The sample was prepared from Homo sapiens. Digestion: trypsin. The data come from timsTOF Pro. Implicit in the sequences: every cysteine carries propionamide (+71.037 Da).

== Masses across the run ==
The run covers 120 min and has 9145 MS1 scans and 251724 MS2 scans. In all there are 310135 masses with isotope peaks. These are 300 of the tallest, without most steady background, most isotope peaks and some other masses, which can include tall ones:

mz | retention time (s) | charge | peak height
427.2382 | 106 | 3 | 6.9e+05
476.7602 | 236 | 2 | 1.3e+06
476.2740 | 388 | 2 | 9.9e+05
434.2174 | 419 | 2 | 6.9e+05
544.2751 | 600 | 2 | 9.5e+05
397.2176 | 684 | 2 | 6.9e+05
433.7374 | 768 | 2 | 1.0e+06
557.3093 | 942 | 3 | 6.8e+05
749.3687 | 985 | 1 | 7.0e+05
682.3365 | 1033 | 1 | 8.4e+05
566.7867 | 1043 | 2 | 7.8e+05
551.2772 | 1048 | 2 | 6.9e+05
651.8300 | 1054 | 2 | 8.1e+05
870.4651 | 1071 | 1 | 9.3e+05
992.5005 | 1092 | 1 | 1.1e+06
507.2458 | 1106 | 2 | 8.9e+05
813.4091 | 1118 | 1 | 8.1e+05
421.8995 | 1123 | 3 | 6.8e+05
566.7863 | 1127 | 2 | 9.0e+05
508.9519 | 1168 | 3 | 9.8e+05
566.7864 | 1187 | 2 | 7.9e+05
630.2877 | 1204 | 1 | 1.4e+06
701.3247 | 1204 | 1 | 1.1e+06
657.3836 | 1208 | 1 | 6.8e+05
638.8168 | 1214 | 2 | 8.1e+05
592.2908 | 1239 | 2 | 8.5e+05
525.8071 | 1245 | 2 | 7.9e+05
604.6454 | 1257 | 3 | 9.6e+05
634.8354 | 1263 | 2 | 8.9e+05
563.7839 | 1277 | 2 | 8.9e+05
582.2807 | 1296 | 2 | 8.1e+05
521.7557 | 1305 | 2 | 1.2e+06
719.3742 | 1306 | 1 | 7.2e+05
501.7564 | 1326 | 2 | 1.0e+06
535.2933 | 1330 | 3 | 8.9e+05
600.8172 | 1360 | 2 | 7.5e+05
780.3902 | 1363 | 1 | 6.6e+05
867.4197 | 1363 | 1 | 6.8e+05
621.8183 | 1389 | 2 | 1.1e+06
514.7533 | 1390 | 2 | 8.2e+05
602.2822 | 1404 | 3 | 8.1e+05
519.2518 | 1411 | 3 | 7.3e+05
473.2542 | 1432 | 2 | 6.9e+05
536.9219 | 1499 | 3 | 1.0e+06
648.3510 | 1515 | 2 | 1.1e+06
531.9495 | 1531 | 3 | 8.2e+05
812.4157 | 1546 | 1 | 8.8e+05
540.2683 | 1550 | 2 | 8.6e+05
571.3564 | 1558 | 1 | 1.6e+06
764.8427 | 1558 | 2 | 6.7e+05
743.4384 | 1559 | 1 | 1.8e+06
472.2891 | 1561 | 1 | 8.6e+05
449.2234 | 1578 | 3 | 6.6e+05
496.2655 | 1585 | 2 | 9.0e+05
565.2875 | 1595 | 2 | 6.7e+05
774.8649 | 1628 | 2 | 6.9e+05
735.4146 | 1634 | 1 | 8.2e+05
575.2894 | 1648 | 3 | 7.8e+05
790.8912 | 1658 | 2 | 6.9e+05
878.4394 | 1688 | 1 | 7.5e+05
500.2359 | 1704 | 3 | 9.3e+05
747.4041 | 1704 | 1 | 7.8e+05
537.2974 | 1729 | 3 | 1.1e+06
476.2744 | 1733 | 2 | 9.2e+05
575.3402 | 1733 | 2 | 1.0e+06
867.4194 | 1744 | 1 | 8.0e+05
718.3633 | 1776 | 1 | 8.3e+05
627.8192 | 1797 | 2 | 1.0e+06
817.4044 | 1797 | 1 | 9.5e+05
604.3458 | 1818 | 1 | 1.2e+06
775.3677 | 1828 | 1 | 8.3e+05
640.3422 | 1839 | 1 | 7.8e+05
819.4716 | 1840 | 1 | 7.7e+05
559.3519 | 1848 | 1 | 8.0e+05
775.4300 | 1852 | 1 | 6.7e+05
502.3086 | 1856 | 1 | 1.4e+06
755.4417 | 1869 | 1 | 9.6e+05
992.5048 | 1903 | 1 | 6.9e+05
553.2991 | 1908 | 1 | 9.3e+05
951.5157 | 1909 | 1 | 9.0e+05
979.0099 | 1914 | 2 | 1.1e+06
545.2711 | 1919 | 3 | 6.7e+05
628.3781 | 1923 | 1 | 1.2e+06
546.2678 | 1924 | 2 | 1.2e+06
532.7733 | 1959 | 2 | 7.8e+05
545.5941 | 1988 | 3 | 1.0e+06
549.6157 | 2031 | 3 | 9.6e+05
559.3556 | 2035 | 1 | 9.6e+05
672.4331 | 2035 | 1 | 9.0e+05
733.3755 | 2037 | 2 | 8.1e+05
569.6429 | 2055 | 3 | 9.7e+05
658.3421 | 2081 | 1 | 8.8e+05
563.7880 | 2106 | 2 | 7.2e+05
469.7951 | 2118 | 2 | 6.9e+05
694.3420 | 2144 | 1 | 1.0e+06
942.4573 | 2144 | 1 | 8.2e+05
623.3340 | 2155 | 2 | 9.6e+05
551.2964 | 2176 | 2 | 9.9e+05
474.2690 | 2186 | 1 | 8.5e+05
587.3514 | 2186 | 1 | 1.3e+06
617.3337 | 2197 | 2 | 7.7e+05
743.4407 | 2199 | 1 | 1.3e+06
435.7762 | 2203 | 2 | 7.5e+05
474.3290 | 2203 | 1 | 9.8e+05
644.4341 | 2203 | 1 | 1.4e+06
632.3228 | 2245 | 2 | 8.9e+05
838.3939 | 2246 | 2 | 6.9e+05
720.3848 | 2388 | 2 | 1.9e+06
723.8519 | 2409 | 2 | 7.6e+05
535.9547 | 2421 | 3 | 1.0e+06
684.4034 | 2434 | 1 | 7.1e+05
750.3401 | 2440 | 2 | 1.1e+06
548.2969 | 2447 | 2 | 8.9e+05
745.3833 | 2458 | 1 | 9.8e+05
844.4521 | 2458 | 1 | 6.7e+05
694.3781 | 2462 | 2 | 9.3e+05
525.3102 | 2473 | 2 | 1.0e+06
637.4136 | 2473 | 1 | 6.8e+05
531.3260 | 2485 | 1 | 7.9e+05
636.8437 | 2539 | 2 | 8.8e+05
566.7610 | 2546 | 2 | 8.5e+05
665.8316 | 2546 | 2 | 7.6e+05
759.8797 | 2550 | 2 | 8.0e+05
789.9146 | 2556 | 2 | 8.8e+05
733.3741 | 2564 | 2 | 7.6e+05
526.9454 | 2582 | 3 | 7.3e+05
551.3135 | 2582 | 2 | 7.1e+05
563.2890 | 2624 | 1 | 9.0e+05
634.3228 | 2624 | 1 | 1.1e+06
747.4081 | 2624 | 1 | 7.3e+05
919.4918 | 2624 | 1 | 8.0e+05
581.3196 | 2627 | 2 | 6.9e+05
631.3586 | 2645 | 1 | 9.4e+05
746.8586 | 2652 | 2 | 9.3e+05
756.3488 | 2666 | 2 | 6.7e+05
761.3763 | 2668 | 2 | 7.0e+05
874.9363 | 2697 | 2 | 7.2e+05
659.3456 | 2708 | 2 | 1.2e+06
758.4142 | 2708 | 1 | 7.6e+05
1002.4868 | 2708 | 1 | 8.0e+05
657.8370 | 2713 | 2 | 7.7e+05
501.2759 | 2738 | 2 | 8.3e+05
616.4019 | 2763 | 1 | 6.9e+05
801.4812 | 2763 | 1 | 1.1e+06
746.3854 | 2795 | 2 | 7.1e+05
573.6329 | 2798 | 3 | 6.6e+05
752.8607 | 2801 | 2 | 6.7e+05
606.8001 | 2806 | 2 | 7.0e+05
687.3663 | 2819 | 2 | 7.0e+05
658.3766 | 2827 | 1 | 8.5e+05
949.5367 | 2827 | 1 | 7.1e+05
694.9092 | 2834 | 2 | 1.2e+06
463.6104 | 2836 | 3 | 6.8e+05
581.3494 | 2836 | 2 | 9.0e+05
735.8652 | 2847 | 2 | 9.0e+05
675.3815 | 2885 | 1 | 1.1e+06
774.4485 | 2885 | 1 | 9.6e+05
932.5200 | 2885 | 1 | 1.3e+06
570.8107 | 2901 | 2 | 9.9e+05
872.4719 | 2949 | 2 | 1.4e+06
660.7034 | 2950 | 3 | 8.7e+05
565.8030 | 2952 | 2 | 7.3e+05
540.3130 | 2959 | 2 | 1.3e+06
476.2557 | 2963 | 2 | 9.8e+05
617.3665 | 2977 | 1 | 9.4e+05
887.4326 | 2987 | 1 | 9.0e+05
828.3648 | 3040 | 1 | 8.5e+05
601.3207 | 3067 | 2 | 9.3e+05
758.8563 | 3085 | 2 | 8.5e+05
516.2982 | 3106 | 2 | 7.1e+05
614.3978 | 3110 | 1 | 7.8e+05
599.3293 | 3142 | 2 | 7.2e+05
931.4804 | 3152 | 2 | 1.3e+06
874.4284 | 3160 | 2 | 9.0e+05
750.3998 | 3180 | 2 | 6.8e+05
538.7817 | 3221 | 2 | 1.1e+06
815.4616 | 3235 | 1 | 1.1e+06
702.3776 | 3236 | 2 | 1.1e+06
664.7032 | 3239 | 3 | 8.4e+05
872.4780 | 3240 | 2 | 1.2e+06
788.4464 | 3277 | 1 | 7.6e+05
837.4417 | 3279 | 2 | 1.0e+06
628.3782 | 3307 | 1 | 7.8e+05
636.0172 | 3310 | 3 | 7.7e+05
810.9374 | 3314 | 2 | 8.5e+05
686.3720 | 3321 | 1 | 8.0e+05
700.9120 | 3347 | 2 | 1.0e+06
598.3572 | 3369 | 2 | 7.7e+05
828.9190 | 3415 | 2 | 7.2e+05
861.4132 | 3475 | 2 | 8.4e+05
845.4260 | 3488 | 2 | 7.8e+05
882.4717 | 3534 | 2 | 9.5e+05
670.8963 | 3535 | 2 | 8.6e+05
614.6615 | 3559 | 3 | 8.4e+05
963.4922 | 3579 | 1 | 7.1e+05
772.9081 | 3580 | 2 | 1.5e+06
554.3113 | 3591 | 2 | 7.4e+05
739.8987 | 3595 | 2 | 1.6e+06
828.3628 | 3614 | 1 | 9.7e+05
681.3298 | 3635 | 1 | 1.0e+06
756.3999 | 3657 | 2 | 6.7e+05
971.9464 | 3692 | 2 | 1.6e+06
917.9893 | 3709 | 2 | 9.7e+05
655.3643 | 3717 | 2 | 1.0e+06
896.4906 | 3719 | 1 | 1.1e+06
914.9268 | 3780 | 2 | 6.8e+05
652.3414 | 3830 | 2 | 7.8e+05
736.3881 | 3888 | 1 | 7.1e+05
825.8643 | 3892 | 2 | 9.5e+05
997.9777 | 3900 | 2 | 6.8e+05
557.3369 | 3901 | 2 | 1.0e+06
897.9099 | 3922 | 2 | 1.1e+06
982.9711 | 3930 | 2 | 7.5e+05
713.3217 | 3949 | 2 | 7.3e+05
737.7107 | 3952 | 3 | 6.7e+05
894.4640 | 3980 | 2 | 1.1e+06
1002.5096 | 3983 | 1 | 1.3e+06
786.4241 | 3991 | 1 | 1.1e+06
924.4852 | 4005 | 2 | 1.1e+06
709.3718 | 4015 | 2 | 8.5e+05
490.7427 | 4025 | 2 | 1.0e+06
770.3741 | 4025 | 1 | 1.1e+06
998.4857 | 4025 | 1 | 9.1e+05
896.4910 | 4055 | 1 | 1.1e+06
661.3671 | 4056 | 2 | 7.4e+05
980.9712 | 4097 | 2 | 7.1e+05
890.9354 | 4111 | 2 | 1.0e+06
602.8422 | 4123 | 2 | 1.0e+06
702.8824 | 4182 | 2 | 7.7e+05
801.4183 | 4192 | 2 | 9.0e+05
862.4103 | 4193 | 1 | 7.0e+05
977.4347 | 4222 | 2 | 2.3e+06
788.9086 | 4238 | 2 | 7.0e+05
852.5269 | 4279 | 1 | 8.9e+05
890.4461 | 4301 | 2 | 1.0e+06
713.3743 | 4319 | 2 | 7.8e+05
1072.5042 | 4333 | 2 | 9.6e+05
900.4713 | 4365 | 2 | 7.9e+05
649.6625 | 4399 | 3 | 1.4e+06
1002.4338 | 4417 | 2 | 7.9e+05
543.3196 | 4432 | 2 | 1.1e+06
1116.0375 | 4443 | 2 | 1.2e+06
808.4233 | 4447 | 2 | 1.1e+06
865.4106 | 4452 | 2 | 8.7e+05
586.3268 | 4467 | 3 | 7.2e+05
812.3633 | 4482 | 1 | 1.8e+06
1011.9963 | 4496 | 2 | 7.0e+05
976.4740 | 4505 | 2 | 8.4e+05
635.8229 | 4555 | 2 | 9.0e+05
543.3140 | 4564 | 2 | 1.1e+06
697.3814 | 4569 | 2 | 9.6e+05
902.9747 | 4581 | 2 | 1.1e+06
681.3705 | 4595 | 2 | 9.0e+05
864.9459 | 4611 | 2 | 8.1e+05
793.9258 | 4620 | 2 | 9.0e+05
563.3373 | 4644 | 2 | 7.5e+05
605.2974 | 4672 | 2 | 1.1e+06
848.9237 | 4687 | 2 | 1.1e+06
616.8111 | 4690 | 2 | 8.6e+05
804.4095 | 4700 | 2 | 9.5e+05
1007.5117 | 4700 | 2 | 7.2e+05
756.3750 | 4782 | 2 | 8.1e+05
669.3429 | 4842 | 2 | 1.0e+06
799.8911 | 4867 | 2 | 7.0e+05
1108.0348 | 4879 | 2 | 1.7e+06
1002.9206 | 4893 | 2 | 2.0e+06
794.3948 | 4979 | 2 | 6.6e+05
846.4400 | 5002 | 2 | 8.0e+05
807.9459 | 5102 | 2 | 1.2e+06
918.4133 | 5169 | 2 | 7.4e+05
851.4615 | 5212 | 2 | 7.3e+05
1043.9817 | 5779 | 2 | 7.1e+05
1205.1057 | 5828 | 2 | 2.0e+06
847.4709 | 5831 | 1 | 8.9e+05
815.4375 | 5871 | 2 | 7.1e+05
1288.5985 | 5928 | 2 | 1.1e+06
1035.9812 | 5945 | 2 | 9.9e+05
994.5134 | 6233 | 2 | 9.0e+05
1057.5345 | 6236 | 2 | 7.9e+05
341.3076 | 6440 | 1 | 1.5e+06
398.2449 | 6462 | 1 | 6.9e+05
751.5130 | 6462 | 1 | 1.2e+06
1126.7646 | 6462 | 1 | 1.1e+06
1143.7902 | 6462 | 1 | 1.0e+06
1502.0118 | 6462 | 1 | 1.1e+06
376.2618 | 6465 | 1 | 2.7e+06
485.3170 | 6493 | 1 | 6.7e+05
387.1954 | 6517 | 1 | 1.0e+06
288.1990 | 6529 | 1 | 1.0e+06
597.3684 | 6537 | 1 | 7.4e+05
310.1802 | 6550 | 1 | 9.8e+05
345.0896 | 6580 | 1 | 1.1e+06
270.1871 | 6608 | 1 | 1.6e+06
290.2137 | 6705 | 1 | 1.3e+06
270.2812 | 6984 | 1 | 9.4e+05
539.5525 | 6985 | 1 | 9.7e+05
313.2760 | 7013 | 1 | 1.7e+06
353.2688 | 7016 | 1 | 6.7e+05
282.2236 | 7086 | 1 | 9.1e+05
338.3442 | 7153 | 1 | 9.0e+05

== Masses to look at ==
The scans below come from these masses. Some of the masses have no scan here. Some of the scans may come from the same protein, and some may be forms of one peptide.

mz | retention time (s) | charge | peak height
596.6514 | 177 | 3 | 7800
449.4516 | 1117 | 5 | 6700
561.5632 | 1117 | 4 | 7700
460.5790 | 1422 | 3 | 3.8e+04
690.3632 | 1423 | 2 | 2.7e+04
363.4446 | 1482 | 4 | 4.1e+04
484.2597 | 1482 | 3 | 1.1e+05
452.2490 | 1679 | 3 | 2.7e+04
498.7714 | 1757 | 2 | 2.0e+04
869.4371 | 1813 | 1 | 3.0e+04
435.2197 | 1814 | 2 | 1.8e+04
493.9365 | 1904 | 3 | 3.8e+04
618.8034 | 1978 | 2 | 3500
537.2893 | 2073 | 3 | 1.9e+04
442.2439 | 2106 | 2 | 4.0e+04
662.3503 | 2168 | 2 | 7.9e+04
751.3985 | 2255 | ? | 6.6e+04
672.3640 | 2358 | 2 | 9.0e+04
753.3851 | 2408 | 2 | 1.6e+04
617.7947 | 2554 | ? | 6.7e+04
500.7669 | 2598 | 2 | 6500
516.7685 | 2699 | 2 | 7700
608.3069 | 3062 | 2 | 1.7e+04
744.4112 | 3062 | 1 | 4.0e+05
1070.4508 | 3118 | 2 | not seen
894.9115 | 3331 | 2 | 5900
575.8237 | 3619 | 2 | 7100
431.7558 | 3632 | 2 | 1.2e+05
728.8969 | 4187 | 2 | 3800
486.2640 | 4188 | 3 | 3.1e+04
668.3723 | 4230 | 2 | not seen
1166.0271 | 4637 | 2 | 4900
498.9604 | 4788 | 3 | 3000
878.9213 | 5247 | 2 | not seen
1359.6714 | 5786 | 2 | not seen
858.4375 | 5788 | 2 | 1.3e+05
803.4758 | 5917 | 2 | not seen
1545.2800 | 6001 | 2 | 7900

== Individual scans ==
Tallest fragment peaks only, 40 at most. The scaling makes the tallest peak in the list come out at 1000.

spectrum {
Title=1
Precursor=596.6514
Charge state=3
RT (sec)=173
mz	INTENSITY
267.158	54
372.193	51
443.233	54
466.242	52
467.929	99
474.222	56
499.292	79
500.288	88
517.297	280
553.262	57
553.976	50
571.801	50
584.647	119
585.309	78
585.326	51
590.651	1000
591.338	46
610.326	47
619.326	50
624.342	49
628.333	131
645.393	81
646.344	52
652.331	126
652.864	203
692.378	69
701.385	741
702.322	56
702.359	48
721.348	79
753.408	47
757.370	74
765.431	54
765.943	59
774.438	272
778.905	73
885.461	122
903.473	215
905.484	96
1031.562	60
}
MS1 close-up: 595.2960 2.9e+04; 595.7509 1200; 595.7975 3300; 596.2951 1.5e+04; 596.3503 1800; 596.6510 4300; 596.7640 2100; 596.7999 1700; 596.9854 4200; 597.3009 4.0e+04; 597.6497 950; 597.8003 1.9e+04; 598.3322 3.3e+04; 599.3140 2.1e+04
Best match: EEKPSVSKEEKPSVSK (very high, 99%)
Ions assigned: b8 2+ (443.233), SKEE internal (474.222), y5-H2O (499.292), y5 (517.297), b5-H2O (553.262), precursor-H2O 3+ (590.651), PSVSKE internal (628.333), y6 (645.393), b6-H2O (652.331), y12 2+ (652.864), y13-H2O 2+ (692.378), y13 2+ (701.385), b7 (757.370), y14 2+ (765.431), y7 (774.438), b8 (885.461), y8 (903.473), y9 (1031.562)

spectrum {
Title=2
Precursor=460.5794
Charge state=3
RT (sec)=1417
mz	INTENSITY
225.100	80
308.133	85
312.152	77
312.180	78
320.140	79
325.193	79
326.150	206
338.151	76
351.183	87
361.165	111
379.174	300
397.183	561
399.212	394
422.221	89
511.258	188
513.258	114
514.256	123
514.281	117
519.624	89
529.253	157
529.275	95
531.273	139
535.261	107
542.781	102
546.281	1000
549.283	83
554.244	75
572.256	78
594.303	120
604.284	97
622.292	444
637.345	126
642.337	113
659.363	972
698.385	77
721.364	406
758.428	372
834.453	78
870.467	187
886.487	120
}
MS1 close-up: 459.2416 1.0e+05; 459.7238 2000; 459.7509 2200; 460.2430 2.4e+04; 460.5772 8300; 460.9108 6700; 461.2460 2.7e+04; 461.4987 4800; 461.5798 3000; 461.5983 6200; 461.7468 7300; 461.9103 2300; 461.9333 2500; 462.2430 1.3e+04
Best match: SHTAPQVLFSHR (very high, 99%)
Ions assigned: b2 (225.100), b3-H2O (308.133), y2 (312.180), b3 (326.150), b4-H2O (379.174), b4 (397.183), y3 (399.212), y4-NH3 (529.253), y4 (546.281), b11-H2O 2+ (594.303), b6-H2O (604.284), b6 (622.292), y5-NH3 (642.337), y5 (659.363), b7 (721.364), y6 (758.428), b8 (834.453), y7 (886.487)

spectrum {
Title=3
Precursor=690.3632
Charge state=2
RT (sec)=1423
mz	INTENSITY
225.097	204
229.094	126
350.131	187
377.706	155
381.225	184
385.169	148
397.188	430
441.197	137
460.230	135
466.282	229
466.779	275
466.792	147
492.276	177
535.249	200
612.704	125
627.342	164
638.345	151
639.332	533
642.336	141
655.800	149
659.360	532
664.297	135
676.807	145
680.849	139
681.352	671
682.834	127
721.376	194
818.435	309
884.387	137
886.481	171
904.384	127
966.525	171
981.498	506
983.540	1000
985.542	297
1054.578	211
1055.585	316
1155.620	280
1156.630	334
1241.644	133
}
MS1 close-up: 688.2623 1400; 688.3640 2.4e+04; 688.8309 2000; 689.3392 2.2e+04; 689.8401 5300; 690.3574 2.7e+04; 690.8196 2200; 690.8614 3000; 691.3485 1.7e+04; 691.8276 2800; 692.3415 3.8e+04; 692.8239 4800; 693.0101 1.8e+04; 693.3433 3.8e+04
The same neutral mass as scan 2, in a different charge state and at about the same time. Shared peaks include that scan's b2, b4, b7, y5 and y7.
Best match: SHTAPQVLFSHR (very high, 98%)
Ions assigned: b2 (225.097), b4 (397.188), y8 2+ (492.276), y11-NH3 2+ (638.345), y5-NH3 (642.336), y5 (659.360), precursor-H2O 2+ (681.352), b7 (721.376), y7 (886.481), y8-NH3 (966.525), b9 (981.498), y8 (983.540), y9 (1054.578), y10 (1155.620), y10 isotope (1156.630)

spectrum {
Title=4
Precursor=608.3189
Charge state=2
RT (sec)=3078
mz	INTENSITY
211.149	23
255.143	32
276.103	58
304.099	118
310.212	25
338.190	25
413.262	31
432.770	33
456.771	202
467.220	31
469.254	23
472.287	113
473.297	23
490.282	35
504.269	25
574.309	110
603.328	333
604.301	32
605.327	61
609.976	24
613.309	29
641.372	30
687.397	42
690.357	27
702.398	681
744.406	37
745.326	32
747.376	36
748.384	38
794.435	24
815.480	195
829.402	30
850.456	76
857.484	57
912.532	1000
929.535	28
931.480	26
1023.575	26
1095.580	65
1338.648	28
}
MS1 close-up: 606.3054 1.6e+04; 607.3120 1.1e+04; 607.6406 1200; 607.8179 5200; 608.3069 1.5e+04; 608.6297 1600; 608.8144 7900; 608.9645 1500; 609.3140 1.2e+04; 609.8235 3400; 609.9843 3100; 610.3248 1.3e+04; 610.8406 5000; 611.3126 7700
Best match: CEPIVMTVPR (very high, 99%)
Ions assigned: y2-NH3 (255.143), a2 (276.103), b2 (304.099), PIV internal (310.212), y8 2+ (456.771), y4 (472.287), y5 (603.328), b5 (613.309), PIVMTV internal (641.372), y6 (702.398), y7 (815.480), y8 (912.532), y9-H2O (1023.575)

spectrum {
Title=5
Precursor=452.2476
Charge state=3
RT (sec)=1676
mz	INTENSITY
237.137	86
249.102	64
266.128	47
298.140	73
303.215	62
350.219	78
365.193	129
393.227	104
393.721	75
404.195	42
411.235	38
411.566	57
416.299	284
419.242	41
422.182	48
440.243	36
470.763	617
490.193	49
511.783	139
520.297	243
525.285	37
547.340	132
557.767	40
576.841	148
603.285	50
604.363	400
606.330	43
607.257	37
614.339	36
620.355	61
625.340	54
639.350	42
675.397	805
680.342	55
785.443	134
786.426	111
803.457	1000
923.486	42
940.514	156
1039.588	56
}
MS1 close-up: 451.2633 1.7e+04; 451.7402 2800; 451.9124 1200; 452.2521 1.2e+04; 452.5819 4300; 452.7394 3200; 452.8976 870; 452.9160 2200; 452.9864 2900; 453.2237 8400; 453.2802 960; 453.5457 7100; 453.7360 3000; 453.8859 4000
Best match: DSIVHQAGMLKR (very high, 99%)
Ions assigned: VH internal (237.137), b3-H2O (298.140), y2 (303.215), IVH internal (350.219), VHQ internal (365.193), y7-NH3 2+ (393.721), y3 (416.299), y8 2+ (470.763), y9-NH3 2+ (511.783), y9 2+ (520.297), y4 (547.340), y10 2+ (576.841), y5 (604.363), y11 2+ (620.355), y6 (675.397), b6 (680.342), y7-NH3 (786.426), y7 (803.457), y8-NH3 (923.486), y8 (940.514), y9 (1039.588)

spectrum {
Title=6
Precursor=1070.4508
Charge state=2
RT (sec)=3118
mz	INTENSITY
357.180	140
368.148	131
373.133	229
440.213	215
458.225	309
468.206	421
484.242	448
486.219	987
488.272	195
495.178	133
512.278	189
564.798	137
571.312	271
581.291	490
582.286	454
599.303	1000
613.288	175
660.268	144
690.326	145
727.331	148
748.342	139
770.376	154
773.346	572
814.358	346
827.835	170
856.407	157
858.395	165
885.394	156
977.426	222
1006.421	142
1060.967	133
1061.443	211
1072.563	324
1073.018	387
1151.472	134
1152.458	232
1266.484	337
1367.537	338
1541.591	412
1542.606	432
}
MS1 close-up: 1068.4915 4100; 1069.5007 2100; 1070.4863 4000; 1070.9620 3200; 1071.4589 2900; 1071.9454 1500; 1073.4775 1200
Best match: EDQLLCTDCYSNEYSSK (very high, 99%)
Ions assigned: DQL internal (357.180), b3 (373.133), a4 (458.225), b4-H2O (468.206), y4 (484.242), b4 (486.219), a5 (571.312), b5-H2O (581.291), b5-NH3 (582.286), b5 (599.303), y5 (613.288), y6 (727.331), b6 (773.346), y7 (814.358), y13 2+ (827.835), y8 (977.426), precursor-H2O 2+ (1061.443), y9 (1151.472), y10 (1266.484), y11 (1367.537), y12 (1541.591), y12 isotope (1542.606)

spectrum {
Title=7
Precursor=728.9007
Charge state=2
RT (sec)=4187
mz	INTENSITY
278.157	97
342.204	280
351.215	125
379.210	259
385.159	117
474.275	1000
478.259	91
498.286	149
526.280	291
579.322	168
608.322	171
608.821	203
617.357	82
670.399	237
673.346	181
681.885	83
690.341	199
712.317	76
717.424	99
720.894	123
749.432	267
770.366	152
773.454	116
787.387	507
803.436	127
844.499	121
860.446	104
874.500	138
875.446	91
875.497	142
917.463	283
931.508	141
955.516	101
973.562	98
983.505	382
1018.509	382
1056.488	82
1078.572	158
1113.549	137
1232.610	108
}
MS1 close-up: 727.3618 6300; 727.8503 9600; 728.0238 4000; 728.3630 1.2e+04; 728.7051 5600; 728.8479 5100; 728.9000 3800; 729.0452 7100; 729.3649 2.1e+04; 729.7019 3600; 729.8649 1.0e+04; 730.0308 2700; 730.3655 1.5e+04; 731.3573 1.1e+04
Best match: AGLHFFNPVPVMK (very high, 99%)
Ions assigned: y2 (278.157), a4 (351.215), b4 (379.210), y4 (474.275), a5 (498.286), b5 (526.280), y10 2+ (608.322), y10 2+ isotope (608.821), y6 (670.399), b6 (673.346), b7-NH3 (770.366), b7 (787.387), y8 (931.508), a9 (955.516), b9 (983.505), y9 (1078.572)

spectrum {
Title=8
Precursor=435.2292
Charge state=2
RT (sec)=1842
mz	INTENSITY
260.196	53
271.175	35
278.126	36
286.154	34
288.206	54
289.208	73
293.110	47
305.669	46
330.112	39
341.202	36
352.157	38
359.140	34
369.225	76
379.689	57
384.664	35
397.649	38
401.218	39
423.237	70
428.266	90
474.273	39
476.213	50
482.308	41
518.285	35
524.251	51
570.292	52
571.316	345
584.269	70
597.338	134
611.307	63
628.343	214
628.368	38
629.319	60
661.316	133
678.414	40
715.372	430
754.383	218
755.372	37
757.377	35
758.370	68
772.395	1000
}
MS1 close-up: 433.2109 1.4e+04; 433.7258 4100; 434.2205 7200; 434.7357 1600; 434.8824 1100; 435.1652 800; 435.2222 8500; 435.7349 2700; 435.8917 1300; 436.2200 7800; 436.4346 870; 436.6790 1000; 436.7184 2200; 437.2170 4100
Best match: PGSGPGEIR (very high, 99%)
Ions assigned: y2-NH3 (271.175), y2 (288.206), y6-H2O 2+ (305.669), y4 (474.273), y5 (571.316), y6-NH3 (611.307), y6 (628.343), y7 (715.372), y8-H2O (754.383), y8-NH3 (755.372), y8 (772.395)

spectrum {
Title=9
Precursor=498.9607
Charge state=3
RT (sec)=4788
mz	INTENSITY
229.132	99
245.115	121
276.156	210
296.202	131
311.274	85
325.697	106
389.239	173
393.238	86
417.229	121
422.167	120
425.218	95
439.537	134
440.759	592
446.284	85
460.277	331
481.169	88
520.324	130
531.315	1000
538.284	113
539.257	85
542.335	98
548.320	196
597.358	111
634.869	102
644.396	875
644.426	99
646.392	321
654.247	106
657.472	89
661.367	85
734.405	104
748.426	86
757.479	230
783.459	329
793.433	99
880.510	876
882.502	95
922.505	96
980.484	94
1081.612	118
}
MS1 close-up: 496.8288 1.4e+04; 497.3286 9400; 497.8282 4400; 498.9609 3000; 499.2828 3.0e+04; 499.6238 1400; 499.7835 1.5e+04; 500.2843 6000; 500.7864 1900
Best match: STLISIPHSLLWK (high, 85%); alternatively other (very low, 15%)
Ions assigned: y7 2+ (440.759), y3 (446.284), y4-NH3 (542.335), PHSLL internal (548.320), y10 2+ (597.358), y5 (646.392), PHSLLW internal (734.405), y6 (783.459), y7 (880.510)

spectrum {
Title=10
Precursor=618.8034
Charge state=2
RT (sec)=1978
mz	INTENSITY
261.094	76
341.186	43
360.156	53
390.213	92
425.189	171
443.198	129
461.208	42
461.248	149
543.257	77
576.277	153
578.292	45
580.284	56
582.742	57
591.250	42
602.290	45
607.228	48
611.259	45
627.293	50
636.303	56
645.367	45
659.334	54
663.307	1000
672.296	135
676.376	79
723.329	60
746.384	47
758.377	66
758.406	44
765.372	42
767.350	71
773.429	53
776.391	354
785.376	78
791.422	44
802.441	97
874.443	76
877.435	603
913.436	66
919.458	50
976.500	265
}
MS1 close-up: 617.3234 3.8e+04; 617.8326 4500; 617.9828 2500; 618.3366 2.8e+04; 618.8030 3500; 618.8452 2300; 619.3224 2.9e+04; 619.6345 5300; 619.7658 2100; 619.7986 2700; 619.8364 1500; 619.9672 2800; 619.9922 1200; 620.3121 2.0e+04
Best match: EMVTISDASQR (very high, 99%)
Ions assigned: b2 (261.094), b3 (360.156), y3 (390.213), b4-H2O (443.198), b4 (461.208), y4 (461.248), y5 (576.277), y6 (663.307), y7-H2O (758.377), y7 (776.391), y8 (877.435), y9 (976.500)

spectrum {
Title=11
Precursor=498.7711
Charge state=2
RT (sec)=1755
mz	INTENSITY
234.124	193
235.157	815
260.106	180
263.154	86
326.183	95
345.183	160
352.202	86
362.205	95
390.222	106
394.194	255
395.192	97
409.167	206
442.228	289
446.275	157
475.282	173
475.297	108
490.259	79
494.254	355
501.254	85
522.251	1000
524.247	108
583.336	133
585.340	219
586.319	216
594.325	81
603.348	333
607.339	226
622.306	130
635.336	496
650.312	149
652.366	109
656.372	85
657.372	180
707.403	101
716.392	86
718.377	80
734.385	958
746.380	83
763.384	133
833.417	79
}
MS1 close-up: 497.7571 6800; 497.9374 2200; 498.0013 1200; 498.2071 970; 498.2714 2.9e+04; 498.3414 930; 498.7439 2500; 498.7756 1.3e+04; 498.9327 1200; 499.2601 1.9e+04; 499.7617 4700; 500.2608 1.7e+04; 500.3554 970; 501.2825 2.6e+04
Best match: AT[Phospho]RILQSK (high, 85%); alternatively other (very low, 15%)
Ions assigned: y3-NH3 (345.183), y3 (362.205), b3 (409.167), y4 (475.282), precursor-NH3 2+ (490.259), a4 (494.254), b4 (522.251), a5 (607.339), b5 (635.336), b6-NH3 (746.380), b6 (763.384)

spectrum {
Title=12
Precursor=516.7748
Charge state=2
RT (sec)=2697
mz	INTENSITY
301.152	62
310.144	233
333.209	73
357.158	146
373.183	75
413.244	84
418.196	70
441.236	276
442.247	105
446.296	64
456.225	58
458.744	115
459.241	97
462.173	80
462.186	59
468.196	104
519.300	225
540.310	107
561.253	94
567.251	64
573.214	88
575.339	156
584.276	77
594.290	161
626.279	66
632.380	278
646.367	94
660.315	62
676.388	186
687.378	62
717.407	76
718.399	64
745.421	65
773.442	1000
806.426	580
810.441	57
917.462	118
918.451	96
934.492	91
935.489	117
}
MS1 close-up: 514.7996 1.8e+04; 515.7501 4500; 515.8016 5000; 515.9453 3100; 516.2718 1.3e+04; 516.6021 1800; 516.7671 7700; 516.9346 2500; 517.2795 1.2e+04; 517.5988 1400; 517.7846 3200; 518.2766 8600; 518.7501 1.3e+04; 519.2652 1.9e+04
Best match: MQPTELVSK (very high, 99%)
Ions assigned: y3 (333.209), b3 (357.158), PTEL internal (441.236), y8-H2O 2+ (442.247), y4 (446.296), y5 (575.339), y6 (676.388), y7 (773.442)

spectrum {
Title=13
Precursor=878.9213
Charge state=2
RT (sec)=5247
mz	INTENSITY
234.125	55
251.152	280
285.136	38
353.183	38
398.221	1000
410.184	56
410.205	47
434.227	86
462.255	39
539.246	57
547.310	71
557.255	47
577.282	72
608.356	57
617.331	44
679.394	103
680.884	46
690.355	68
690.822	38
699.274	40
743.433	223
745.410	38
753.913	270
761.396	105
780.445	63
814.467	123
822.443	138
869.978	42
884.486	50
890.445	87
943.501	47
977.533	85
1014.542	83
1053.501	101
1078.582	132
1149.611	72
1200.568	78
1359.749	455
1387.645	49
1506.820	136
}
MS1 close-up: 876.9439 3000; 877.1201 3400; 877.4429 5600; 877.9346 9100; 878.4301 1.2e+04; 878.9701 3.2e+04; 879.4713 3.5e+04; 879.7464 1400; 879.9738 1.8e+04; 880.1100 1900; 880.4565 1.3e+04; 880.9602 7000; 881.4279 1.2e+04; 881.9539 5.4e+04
Best match: EQLGEFYEALDCLR (very high, 99%)
Ions assigned: b3-H2O (353.183), b4-H2O (410.205), y3 (462.255), b5-H2O (539.246), b5 (557.255), y4 (577.282), y5 (690.355), y6 (761.396), y7 (890.445), y8 (1053.501), y9 (1200.568)
Probable co-eluting peptide: IHFPLATYAPVISAEK, 2+, precursor 878.99. Ions: b2 (251.152), b3 (398.221), y4 (434.227), y5 (547.310), b5 (608.356), b6 (679.394), y7 (743.433), y8 (814.467), b8 (943.501), y9 (977.533), b9 (1014.542), y10 (1078.582), y11 (1149.611), y13 (1359.749), y14 (1506.820)

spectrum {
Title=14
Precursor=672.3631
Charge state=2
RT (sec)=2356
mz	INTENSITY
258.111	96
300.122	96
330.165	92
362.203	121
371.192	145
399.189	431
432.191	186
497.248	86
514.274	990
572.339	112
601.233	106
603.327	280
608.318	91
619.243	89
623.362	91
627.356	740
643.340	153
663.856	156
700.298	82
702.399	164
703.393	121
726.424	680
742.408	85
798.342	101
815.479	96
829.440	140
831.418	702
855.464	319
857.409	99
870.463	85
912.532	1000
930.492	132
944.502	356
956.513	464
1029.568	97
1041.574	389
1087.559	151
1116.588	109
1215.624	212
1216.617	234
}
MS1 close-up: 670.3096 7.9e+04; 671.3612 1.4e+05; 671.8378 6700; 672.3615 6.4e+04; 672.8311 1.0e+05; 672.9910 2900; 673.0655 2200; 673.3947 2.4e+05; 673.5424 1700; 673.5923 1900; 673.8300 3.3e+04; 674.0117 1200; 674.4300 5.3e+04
Compared with scan 4, this peptide measures about 128.09 Da heavier. Shared peaks include scan 4's y5, y6, y7 and y8. Moved by the same mass: scan 4's b2 to 432.191 (b3 here).
Best match: KCEPIVMTVPR (very high, 99%)
Ions assigned: b3 (432.191), y5 (603.327), y10 2+ (608.318), y6 (702.399), y7 (815.479), y8 (912.532), y9 (1041.574), y10 (1215.624), y10 isotope (1216.617)
Probable co-eluting peptide: AGEMTEVLPNQR, 2+, precursor 672.83. Ions: y4 (514.274), b6 (619.243), y5 (627.356), y6 (726.424), y7 (855.464), y8 (956.513), y9 (1087.559)

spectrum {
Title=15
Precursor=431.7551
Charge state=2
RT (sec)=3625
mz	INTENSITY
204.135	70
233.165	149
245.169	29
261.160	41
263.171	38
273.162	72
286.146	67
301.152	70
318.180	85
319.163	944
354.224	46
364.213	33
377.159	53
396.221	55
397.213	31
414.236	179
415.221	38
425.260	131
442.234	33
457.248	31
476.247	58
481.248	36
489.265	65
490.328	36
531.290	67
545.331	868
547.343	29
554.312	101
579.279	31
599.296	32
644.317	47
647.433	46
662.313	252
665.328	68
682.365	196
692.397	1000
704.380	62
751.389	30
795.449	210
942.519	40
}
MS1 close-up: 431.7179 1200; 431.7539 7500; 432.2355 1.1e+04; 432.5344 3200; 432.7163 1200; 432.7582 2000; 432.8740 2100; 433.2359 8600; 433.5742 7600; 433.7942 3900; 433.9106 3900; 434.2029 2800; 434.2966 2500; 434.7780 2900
Best match: GLFIIDGK (moderate, 65%); alternatively other (very low, 35%)
Ions assigned: y2 (204.135), LF-CO internal (233.165), LF internal (261.160), y3-H2O (301.152), b3 (318.180), y3 (319.163), y4-H2O (414.236), y4-NH3 (415.221), y5 (545.331), y6 (692.397)

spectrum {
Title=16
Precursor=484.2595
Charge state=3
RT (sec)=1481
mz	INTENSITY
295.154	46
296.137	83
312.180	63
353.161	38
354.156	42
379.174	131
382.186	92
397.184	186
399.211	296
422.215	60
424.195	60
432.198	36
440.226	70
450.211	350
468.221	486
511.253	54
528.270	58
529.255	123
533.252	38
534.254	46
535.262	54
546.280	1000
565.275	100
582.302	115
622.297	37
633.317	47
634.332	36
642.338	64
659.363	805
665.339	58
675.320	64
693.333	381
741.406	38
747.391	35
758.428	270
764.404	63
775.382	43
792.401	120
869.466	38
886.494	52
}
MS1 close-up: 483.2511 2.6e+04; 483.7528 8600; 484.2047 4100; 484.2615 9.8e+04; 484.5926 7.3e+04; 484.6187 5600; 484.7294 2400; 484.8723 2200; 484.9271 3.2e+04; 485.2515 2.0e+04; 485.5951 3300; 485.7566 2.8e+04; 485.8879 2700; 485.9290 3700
Against scan 2, the neutral mass is about 71.04 Da heavier. Recurring here: that scan's y2, y3, y4, y5, y6 and y7. Moved by the same mass: scan 2's b2 to 296.137 (b3 here), b3 to 397.184 (b4 here), b4 to 468.221 (b5 here), b6 to 693.333 (b7 here), b7 to 792.401 (b8 here).
Best match: ASHTAPQVLFSHR (very high, 99%)
Ions assigned: y2-NH3 (295.154), b3 (296.137), y2 (312.180), b4-H2O (379.174), y3-NH3 (382.186), b4 (397.184), y3 (399.211), a5 (440.226), b5-H2O (450.211), b5 (468.221), y4-H2O (528.270), y4-NH3 (529.255), y4 (546.280), b6 (565.275), y5-NH3 (642.338), y5 (659.363), a7 (665.339), b7-H2O (675.320), b7 (693.333), y6-NH3 (741.406), y6 (758.428), a8 (764.404), b8-NH3 (775.382), b8 (792.401), y7-NH3 (869.466), y7 (886.494)

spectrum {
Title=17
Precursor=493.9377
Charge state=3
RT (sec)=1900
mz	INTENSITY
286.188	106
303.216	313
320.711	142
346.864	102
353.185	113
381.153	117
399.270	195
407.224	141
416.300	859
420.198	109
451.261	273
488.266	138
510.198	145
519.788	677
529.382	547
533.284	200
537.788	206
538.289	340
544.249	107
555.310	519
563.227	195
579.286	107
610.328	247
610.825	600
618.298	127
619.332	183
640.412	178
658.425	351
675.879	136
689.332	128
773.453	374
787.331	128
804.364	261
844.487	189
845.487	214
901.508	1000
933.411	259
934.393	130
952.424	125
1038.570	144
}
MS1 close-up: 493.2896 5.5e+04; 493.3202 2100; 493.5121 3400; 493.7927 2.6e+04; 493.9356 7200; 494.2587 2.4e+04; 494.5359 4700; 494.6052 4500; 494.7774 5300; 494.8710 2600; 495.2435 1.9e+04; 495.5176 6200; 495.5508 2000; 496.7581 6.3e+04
Best match: ELQAHGADELLKR (very high, 99%)
Ions assigned: y2-NH3 (286.188), y2 (303.216), y5-H2O 2+ (320.711), b3-H2O (353.185), HGAD internal (381.153), y3-NH3 (399.270), y3 (416.300), y8 2+ (451.261), precursor-NH3 3+ (488.266), y9 2+ (519.788), y4 (529.382), y10 2+ (555.310), b5 (579.286), y11-H2O 2+ (610.328), y11-NH3 2+ (610.825), b6-H2O (618.298), y11 2+ (619.332), y5-H2O (640.412), y5 (658.425), y12 2+ (675.879), b7-H2O (689.332), y6 (773.453), b8-H2O (804.364), y7 (844.487), y8 (901.508), b9-H2O (933.411), b9-NH3 (934.393), y9 (1038.570)

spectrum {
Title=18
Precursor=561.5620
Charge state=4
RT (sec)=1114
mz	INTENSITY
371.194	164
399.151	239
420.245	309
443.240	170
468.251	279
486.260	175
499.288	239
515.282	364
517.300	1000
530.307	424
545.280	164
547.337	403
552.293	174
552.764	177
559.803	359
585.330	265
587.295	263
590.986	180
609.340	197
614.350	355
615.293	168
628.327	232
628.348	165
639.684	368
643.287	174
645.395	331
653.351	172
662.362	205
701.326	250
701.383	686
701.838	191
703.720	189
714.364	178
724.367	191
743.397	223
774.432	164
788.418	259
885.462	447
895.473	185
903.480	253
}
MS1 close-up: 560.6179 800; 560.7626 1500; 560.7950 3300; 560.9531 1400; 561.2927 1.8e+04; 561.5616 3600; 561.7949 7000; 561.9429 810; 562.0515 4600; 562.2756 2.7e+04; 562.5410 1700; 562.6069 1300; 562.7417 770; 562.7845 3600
Compared with scan 1, the neutral mass is about 455.29 Da heavier. The peaks in common include scan 1's y5, y6, y7, y8 and y13 2+.
Best match: VEVKEEKPSVSKEEKPSVSK (very high, 99%)
Ions assigned: PSVS internal (371.194), y4 (420.245), y8-H2O 2+ (443.240), y5-H2O (499.288), KEEK internal (515.282), y5 (517.300), y10 2+ (559.803), b5 (585.330), y11 2+ (609.340), PSVSKE internal (628.327), y6 (645.395), b12-NH3 2+ (662.362), y13 2+ (701.383), b6 (714.364), y7 (774.432), y8-H2O (885.462), y8 (903.480)

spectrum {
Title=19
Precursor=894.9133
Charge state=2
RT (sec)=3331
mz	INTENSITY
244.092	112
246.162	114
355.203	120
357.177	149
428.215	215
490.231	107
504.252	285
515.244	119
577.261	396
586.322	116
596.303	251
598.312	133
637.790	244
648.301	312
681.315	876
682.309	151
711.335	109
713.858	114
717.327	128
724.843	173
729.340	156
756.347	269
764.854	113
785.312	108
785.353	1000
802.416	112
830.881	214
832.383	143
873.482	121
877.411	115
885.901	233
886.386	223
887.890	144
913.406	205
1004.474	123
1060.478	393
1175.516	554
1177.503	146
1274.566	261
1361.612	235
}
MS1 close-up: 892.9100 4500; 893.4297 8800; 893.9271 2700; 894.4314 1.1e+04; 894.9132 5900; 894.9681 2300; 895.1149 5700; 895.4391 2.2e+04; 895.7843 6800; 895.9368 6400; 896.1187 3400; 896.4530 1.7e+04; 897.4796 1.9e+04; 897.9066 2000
Best match: GADLASVDFQHASEDAR (very high, 99%)
Ions assigned: b3 (244.092), b4 (357.177), b5 (428.215), y4 (490.231), b6 (515.244), y5 (577.261), b7-H2O (596.303), y11 2+ (637.790), y6 (648.301), y12 2+ (681.315), b8-H2O (711.335), b8 (729.340), y14-NH3 2+ (764.854), y7 (785.353), y15 2+ (830.881), precursor-H2O 2+ (885.901), precursor-NH3 2+ (886.386), y8 (913.406), b10 (1004.474), y9 (1060.478), y10 (1175.516), y11 (1274.566), y12 (1361.612)

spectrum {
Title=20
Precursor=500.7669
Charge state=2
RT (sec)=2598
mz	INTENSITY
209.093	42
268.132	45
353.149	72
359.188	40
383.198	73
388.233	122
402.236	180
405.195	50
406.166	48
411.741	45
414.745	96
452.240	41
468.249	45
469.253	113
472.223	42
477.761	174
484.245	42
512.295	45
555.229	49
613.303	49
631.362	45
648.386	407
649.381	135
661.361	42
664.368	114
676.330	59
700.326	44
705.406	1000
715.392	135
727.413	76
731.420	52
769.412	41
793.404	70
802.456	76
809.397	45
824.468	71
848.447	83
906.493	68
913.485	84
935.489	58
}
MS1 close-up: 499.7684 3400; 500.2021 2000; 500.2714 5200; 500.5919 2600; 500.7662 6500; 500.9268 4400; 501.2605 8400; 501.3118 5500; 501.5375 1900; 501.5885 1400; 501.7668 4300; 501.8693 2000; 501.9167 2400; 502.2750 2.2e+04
Best match: DT[Dehydrated]PGFIVNR (low, 55%); alternatively D[Dehydrated]TPGFIVNR (very low, 35%)
Ions assigned, assuming the first: a3 (268.132), b4 (353.149), y3 (388.233), b6 (613.303), y5-NH3 (631.362), y5 (648.386), y6 (705.406), y7 (802.456), b8-NH3 (809.397)

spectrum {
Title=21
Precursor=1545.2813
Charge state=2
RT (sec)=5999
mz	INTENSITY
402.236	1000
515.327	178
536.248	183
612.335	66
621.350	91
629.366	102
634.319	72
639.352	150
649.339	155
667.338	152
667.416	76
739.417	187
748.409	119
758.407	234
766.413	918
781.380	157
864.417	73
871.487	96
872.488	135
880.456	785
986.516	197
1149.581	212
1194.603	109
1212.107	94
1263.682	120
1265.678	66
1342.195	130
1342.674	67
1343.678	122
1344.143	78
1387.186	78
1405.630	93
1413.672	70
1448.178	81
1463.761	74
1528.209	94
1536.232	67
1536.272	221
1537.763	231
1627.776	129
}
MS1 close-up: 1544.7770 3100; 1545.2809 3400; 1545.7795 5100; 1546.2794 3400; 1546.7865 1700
Best match: VYGSFLVNPESGYN[Deamidated]VSLLYDLENLPASK (low, 45%); alternatively VYGSFLVNPESGYNVSLLYDLENLPASK as its M+1 isotope (very low, 15%); alternatively other (low, 40%)
Ions assigned, assuming the first: y4 (402.236), y5 (515.327), b5-H2O (536.248), y6-NH3 (612.335), y6 (629.366), a6 (639.352), b6-H2O (649.339), b6 (667.338), b7-H2O (748.409), y7 (758.407), b7 (766.413), y8 (871.487), b8 (880.456), y9 (986.516), y10 (1149.581), y22 2+ (1212.107), y24 2+ (1342.195), b13 (1413.672), precursor-H2O 2+ (1536.272), b15 (1627.776)

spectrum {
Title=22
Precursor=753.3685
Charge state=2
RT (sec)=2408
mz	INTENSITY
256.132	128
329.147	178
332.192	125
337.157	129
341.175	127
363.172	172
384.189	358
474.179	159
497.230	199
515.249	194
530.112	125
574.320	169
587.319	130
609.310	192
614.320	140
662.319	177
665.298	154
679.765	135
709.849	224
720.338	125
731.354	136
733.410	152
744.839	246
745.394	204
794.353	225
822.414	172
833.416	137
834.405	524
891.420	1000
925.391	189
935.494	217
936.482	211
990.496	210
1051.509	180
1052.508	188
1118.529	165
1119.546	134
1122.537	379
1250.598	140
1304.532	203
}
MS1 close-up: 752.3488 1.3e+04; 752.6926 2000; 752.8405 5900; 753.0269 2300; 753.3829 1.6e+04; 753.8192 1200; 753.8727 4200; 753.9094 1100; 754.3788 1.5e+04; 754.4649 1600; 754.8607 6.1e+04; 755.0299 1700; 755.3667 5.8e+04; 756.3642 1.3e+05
Best match: SPAQADSQFLENAK (very high, 99%)
Ions assigned: b3 (256.132), y3 (332.192), b4 (384.189), y5 (574.320), y13 2+ (709.849), precursor-NH3 2+ (744.839), y8 (936.482), y9 (1051.509), y9 isotope (1052.508), y10 (1122.537), y11 (1250.598)

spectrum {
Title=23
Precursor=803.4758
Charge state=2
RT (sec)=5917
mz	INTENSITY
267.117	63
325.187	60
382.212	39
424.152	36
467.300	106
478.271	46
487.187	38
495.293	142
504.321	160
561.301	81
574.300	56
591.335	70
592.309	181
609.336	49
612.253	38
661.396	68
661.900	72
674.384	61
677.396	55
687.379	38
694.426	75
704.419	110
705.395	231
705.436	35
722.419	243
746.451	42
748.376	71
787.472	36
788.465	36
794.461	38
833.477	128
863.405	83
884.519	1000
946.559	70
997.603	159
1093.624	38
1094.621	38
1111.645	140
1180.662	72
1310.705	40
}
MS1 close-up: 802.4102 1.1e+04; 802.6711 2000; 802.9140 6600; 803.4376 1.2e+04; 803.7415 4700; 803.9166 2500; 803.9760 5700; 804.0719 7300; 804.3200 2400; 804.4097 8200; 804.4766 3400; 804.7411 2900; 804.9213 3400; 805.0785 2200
Best match: GGLGPLNIPLLADVTR (very high, 99%)
Ions assigned: PLN internal (325.187), b5 (382.212), a6 (467.300), b6 (495.293), y5 (561.301), b7-NH3 (592.309), b7 (609.336), y12 2+ (661.396), y12 2+ isotope (661.900), y6 (674.384), a8 (694.426), b8-H2O (704.419), b8-NH3 (705.395), b8 (722.419), y14 2+ (746.451), y7 (787.472), precursor-H2O 2+ (794.461), y8 (884.519), y9 (997.603), y10-H2O (1093.624), y10-NH3 (1094.621), y10 (1111.645)

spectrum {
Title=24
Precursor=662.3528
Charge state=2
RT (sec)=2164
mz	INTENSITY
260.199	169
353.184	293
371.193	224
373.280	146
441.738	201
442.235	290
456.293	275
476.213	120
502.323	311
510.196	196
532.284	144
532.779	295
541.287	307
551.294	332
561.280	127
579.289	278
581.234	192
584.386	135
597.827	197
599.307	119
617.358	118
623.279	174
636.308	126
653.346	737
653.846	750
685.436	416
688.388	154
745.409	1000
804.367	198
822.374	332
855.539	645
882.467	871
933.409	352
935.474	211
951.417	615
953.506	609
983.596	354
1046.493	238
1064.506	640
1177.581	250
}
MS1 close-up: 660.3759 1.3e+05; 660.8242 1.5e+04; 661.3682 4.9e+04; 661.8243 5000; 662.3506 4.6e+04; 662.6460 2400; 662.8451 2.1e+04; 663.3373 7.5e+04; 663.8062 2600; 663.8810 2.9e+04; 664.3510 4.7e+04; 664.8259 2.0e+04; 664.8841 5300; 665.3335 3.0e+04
Against scan 17, this peptide measures about 156.10 Da lighter. Recurring here: scan 17's b5. Moved by the same mass: scan 17's y3 to 260.199 (y2 here), y4 to 373.280 (y3 here), y5 to 502.323 (y4 here), y7 to 688.388 (y6 here), y8 to 745.409 (y7 here).
Best match: ELQAHGADELLK (very high, 99%)
Ions assigned: y2 (260.199), b3-H2O (353.184), b3 (371.193), y3 (373.280), y8 2+ (441.738), b9 2+ (476.213), y4 (502.323), y10-H2O 2+ (532.284), y10 2+ (541.287), a5 (551.294), b5-H2O (561.280), b5 (579.289), y11 2+ (597.827), b6 (636.308), precursor-H2O 2+ (653.346), precursor-H2O 2+ isotope (653.846), y6 (688.388), y7 (745.409), b8-H2O (804.367), b8 (822.374), y8 (882.467), b9-H2O (933.409), b9 (951.417), y9 (953.506), b10-H2O (1046.493), b10 (1064.506), b11 (1177.581)

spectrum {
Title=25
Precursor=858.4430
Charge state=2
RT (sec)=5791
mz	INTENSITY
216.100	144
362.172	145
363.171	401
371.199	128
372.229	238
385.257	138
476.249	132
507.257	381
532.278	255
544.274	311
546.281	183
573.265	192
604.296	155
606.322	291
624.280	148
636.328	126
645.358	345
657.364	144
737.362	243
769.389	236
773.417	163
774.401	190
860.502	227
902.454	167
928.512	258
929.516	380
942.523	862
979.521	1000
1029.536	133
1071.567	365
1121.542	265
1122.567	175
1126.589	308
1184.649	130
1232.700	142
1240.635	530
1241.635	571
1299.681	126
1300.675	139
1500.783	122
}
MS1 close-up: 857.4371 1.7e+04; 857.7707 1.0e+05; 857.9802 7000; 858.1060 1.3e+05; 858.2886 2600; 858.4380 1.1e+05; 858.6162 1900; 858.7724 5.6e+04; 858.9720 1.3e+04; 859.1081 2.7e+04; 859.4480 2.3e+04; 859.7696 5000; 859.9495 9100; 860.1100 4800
Best match: SQFINFPIYVWSSK (very high, 99%)
Ions assigned: b2 (216.100), b3 (363.171), b4 (476.249), y4 (507.257), b5-NH3 (573.265), y5 (606.322), b6 (737.362), y6 (769.389), y8 (979.521), y9 (1126.589), y10 (1240.635), y10 isotope (1241.635), y12 (1500.783)

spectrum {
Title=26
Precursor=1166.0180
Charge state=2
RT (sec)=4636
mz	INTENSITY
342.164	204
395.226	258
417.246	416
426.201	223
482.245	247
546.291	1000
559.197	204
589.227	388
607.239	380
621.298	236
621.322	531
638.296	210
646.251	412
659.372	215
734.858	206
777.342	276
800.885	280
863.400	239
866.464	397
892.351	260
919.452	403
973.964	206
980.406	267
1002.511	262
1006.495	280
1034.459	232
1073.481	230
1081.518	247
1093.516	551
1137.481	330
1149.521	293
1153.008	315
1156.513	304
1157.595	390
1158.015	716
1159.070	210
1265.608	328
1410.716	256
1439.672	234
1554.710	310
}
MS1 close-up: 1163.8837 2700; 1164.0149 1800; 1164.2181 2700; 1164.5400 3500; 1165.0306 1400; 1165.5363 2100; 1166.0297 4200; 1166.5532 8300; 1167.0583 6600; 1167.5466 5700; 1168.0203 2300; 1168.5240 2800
Best match: EGSGFEGLDSSTASSMELEELR (high, 90%)
Ions assigned: y3 (417.246), y4 (546.291), b6-H2O (589.227), b6 (607.239), b7-H2O (646.251), y5 (659.372), b8 (777.342), b9 (892.351), y7 (919.452), y8 (1006.495), y9 (1093.516), y11 (1265.608), y13 (1439.672), y14 (1554.710)
Probable co-eluting peptide: GPLLEDGALSQAVSAGASSPEFTK, 2+, precursor 1166.59. Ions: y3 (395.226), y5 (621.322), b9 (866.464), y11 (1081.518)

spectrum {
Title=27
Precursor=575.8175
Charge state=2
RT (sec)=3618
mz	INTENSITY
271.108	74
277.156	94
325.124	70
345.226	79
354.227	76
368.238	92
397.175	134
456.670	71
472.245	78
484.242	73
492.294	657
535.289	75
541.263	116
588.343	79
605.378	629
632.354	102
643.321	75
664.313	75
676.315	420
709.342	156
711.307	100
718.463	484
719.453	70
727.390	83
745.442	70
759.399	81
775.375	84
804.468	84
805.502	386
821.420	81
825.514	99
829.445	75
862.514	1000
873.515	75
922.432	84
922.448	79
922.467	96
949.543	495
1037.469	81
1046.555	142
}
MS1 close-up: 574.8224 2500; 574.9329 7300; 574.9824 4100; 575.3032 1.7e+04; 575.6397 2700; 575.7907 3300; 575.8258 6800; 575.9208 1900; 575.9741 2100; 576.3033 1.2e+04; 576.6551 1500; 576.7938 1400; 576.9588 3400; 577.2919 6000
Best match: NSSGSILFLGR (very high, 99%)
Ions assigned: y3 (345.226), y4 (492.294), y5 (605.378), y6 (718.463), y7 (805.502), y8 (862.514), y9 (949.543)

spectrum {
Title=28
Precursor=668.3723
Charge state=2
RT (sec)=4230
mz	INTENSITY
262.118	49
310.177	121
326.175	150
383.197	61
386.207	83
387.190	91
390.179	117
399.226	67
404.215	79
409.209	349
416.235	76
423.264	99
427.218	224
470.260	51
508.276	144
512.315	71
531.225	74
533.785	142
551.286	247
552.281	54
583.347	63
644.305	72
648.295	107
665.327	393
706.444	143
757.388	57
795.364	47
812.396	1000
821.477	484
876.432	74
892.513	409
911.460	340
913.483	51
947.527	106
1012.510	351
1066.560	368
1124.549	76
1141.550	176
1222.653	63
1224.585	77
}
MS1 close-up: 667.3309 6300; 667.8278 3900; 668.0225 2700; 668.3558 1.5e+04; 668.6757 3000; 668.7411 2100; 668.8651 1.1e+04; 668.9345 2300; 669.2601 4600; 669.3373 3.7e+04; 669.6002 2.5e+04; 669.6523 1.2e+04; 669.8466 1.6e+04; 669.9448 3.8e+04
Best match: LGVCAN[Deamidated]GLLIYK (very high, 99%)
Ions assigned: y2 (310.177), N[Deamidated]GLL internal (399.226), y3 (423.264), y9 2+ (533.785), y6 (706.444), y7 (821.477), y8 (892.513), b9 (913.483), y9 (1066.560), y11 (1222.653)

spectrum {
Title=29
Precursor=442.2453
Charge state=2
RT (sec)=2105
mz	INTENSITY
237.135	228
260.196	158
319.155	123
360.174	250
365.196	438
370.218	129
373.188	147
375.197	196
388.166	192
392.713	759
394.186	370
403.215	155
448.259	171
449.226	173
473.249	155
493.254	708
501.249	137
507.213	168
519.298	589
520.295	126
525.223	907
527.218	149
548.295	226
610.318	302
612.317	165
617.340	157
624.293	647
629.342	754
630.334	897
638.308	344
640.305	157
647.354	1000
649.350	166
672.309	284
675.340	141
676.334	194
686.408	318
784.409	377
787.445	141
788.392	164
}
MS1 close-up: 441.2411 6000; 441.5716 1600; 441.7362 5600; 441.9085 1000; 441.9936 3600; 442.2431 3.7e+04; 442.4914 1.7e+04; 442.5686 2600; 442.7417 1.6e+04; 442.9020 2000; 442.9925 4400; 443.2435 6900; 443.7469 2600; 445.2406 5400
Best match: VHQAGMLK (very high, 99%)
Ions assigned: b2 (237.135), y2 (260.196), b3 (365.196), QAGM internal (388.166), y7 2+ (392.713), HQAG internal (394.186), y4 (448.259), b5 (493.254), y5 (519.298), b6 (624.293), y6-NH3 (630.334), y6 (647.354), y7 (784.409)

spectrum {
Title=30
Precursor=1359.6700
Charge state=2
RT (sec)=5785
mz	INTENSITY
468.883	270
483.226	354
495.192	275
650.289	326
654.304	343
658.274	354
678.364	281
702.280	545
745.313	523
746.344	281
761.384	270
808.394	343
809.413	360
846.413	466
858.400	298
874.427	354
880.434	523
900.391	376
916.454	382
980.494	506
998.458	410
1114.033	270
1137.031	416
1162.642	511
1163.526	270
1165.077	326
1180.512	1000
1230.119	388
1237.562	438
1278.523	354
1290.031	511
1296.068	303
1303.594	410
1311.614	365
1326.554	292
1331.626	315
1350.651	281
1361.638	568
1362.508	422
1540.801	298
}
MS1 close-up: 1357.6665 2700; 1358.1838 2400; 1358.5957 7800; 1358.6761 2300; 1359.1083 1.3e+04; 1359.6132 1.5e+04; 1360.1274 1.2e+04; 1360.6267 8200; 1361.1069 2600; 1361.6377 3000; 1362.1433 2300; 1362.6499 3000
Best match: DFPGAAGEISAYGPGLVSIAVVQDGDGR (low, 60%); alternatively other (low, 40%)
Ions assigned: b8 (745.313), y7 (746.344), b9 (858.400), y9 (916.454), b11-H2O (998.458), precursor-H2O 2+ (1350.651)

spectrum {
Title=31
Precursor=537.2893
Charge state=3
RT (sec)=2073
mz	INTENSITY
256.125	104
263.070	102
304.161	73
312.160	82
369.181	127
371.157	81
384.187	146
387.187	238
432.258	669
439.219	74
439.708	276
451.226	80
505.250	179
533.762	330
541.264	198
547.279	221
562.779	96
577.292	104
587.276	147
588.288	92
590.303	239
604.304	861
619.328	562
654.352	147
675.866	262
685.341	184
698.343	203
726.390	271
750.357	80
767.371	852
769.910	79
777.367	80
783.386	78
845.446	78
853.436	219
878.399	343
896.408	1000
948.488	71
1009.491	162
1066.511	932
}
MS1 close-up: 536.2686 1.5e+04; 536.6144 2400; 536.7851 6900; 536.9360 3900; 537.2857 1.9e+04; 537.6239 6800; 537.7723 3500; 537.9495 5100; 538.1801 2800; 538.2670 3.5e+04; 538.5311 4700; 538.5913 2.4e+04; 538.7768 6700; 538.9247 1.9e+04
Best match: ASTLIDRPAPHFER (very high, 99%)
Ions assigned: y2 (304.161), y3 (451.226), y9 2+ (562.779), y4 (588.288), y10 2+ (619.328), y11 2+ (675.866), y5 (685.341), y12 2+ (726.390), y13 2+ (769.910), y7 (853.436)

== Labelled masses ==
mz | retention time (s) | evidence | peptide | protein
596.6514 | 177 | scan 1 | EEKPSVSKEEKPSVSK | EPB41L2
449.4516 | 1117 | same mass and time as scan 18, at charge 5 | VEVKEEKPSVSKEEKPSVSK | EPB41L2
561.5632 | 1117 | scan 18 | VEVKEEKPSVSKEEKPSVSK | EPB41L2
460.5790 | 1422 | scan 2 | SHTAPQVLFSHR | ARPC2
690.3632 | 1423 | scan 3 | SHTAPQVLFSHR | ARPC2
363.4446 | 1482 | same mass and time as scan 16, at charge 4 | ASHTAPQVLFSHR | ARPC2
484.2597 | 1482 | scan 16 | ASHTAPQVLFSHR | ARPC2
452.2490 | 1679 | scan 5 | DSIVHQAGMLKR | ARPC2
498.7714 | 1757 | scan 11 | AT[Phospho]RILQSK | GOLGA5
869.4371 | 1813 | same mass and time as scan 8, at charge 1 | PGSGPGEIR | EPB41L2
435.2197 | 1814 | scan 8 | PGSGPGEIR | EPB41L2
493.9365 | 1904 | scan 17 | ELQAHGADELLKR | ARPC2
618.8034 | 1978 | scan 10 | EMVTISDASQR | EPB41L2
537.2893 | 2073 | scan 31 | ASTLIDRPAPHFER | EPB41L2
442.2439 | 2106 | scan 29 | VHQAGMLK | ARPC2
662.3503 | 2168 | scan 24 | ELQAHGADELLK | ARPC2
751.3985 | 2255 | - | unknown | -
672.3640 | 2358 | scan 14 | KCEPIVMTVPR | CORO1B
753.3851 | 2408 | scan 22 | SPAQADSQFLENAK | EPB41L2
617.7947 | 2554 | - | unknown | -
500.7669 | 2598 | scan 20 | DT[Dehydrated]PGFIVNR (site uncertain) | HADH
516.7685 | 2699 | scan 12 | MQPTELVSK | EPB41L2
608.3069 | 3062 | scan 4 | CEPIVMTVPR | CORO1B
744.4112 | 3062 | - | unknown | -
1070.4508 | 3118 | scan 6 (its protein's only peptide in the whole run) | EDQLLCTDCYSNEYSSK | FHL2 (rests on one peptide)
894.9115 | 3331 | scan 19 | GADLASVDFQHASEDAR | SERPINB1
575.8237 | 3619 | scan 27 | NSSGSILFLGR | SERPINB1
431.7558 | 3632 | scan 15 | GLFIIDGK (uncertain) | PRDX2, if the peptide is right
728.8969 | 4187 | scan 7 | AGLHFFNPVPVMK | HADH
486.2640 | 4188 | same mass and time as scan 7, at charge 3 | AGLHFFNPVPVMK | HADH
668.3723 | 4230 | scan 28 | LGVCAN[Deamidated]GLLIYK | EPB41L2
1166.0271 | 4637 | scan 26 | EGSGFEGLDSSTASSMELEELR | GOLGA5
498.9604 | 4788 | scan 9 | STLISIPHSLLWK | KCTD16
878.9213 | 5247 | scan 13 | EQLGEFYEALDCLR | ORM1
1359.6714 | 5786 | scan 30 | DFPGAAGEISAYGPGLVSIAVVQDGDGR (uncertain) | EPB41L2, if the peptide is right
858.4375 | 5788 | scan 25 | SQFINFPIYVWSSK | HSP90B1
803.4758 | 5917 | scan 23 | GGLGPLNIPLLADVTR | PRDX2
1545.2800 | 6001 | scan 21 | VYGSFLVNPESGYN[Deamidated]VSLLYDLENLPASK (only a guess) | ARPC2, if the peptide is right

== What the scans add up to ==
- Scans 1, 8, 10, 12, 18, 22, 28 and 31: 8 peptides of Band 4.1-like protein 2 (EPB41L2, O43491). These scans cover residues 141-160, 163-171, 386-399, 421-432, 528-541, 716-724 and 876-886 of its 1005 residues. Scan 30 may belong here too.
- Scans 2, 3, 5, 16, 17, 24 and 29: 6 peptides of Actin-related protein 2/3 complex subunit 2 (ARPC2, O15144). These scans cover residues 66-78, 107-118 and 191-203 of its 300 residues. Scan 21 may belong here too.
- Scans 4 and 14: 2 peptides of Coronin-1B (CORO1B, Q9BR76). These scans cover residues 344-354 of its 489 residues.
- Scans 7 and 20: 2 peptides of Hydroxyacyl-coenzyme A dehydrogenase, mitochondrial (HADH, Q16836). These scans cover residues 167-179 and 213-221 of its 314 residues.
- Scans 11 and 26: 2 peptides of Golgin subfamily A member 5 (GOLGA5, Q8TBA6). These scans cover residues 435-442 and 451-472 of its 731 residues.
- Scans 19 and 27: 2 peptides of Leukocyte elastase inhibitor (SERPINB1, P30740). These scans cover residues 113-129 and 365-375 of its 379 residues.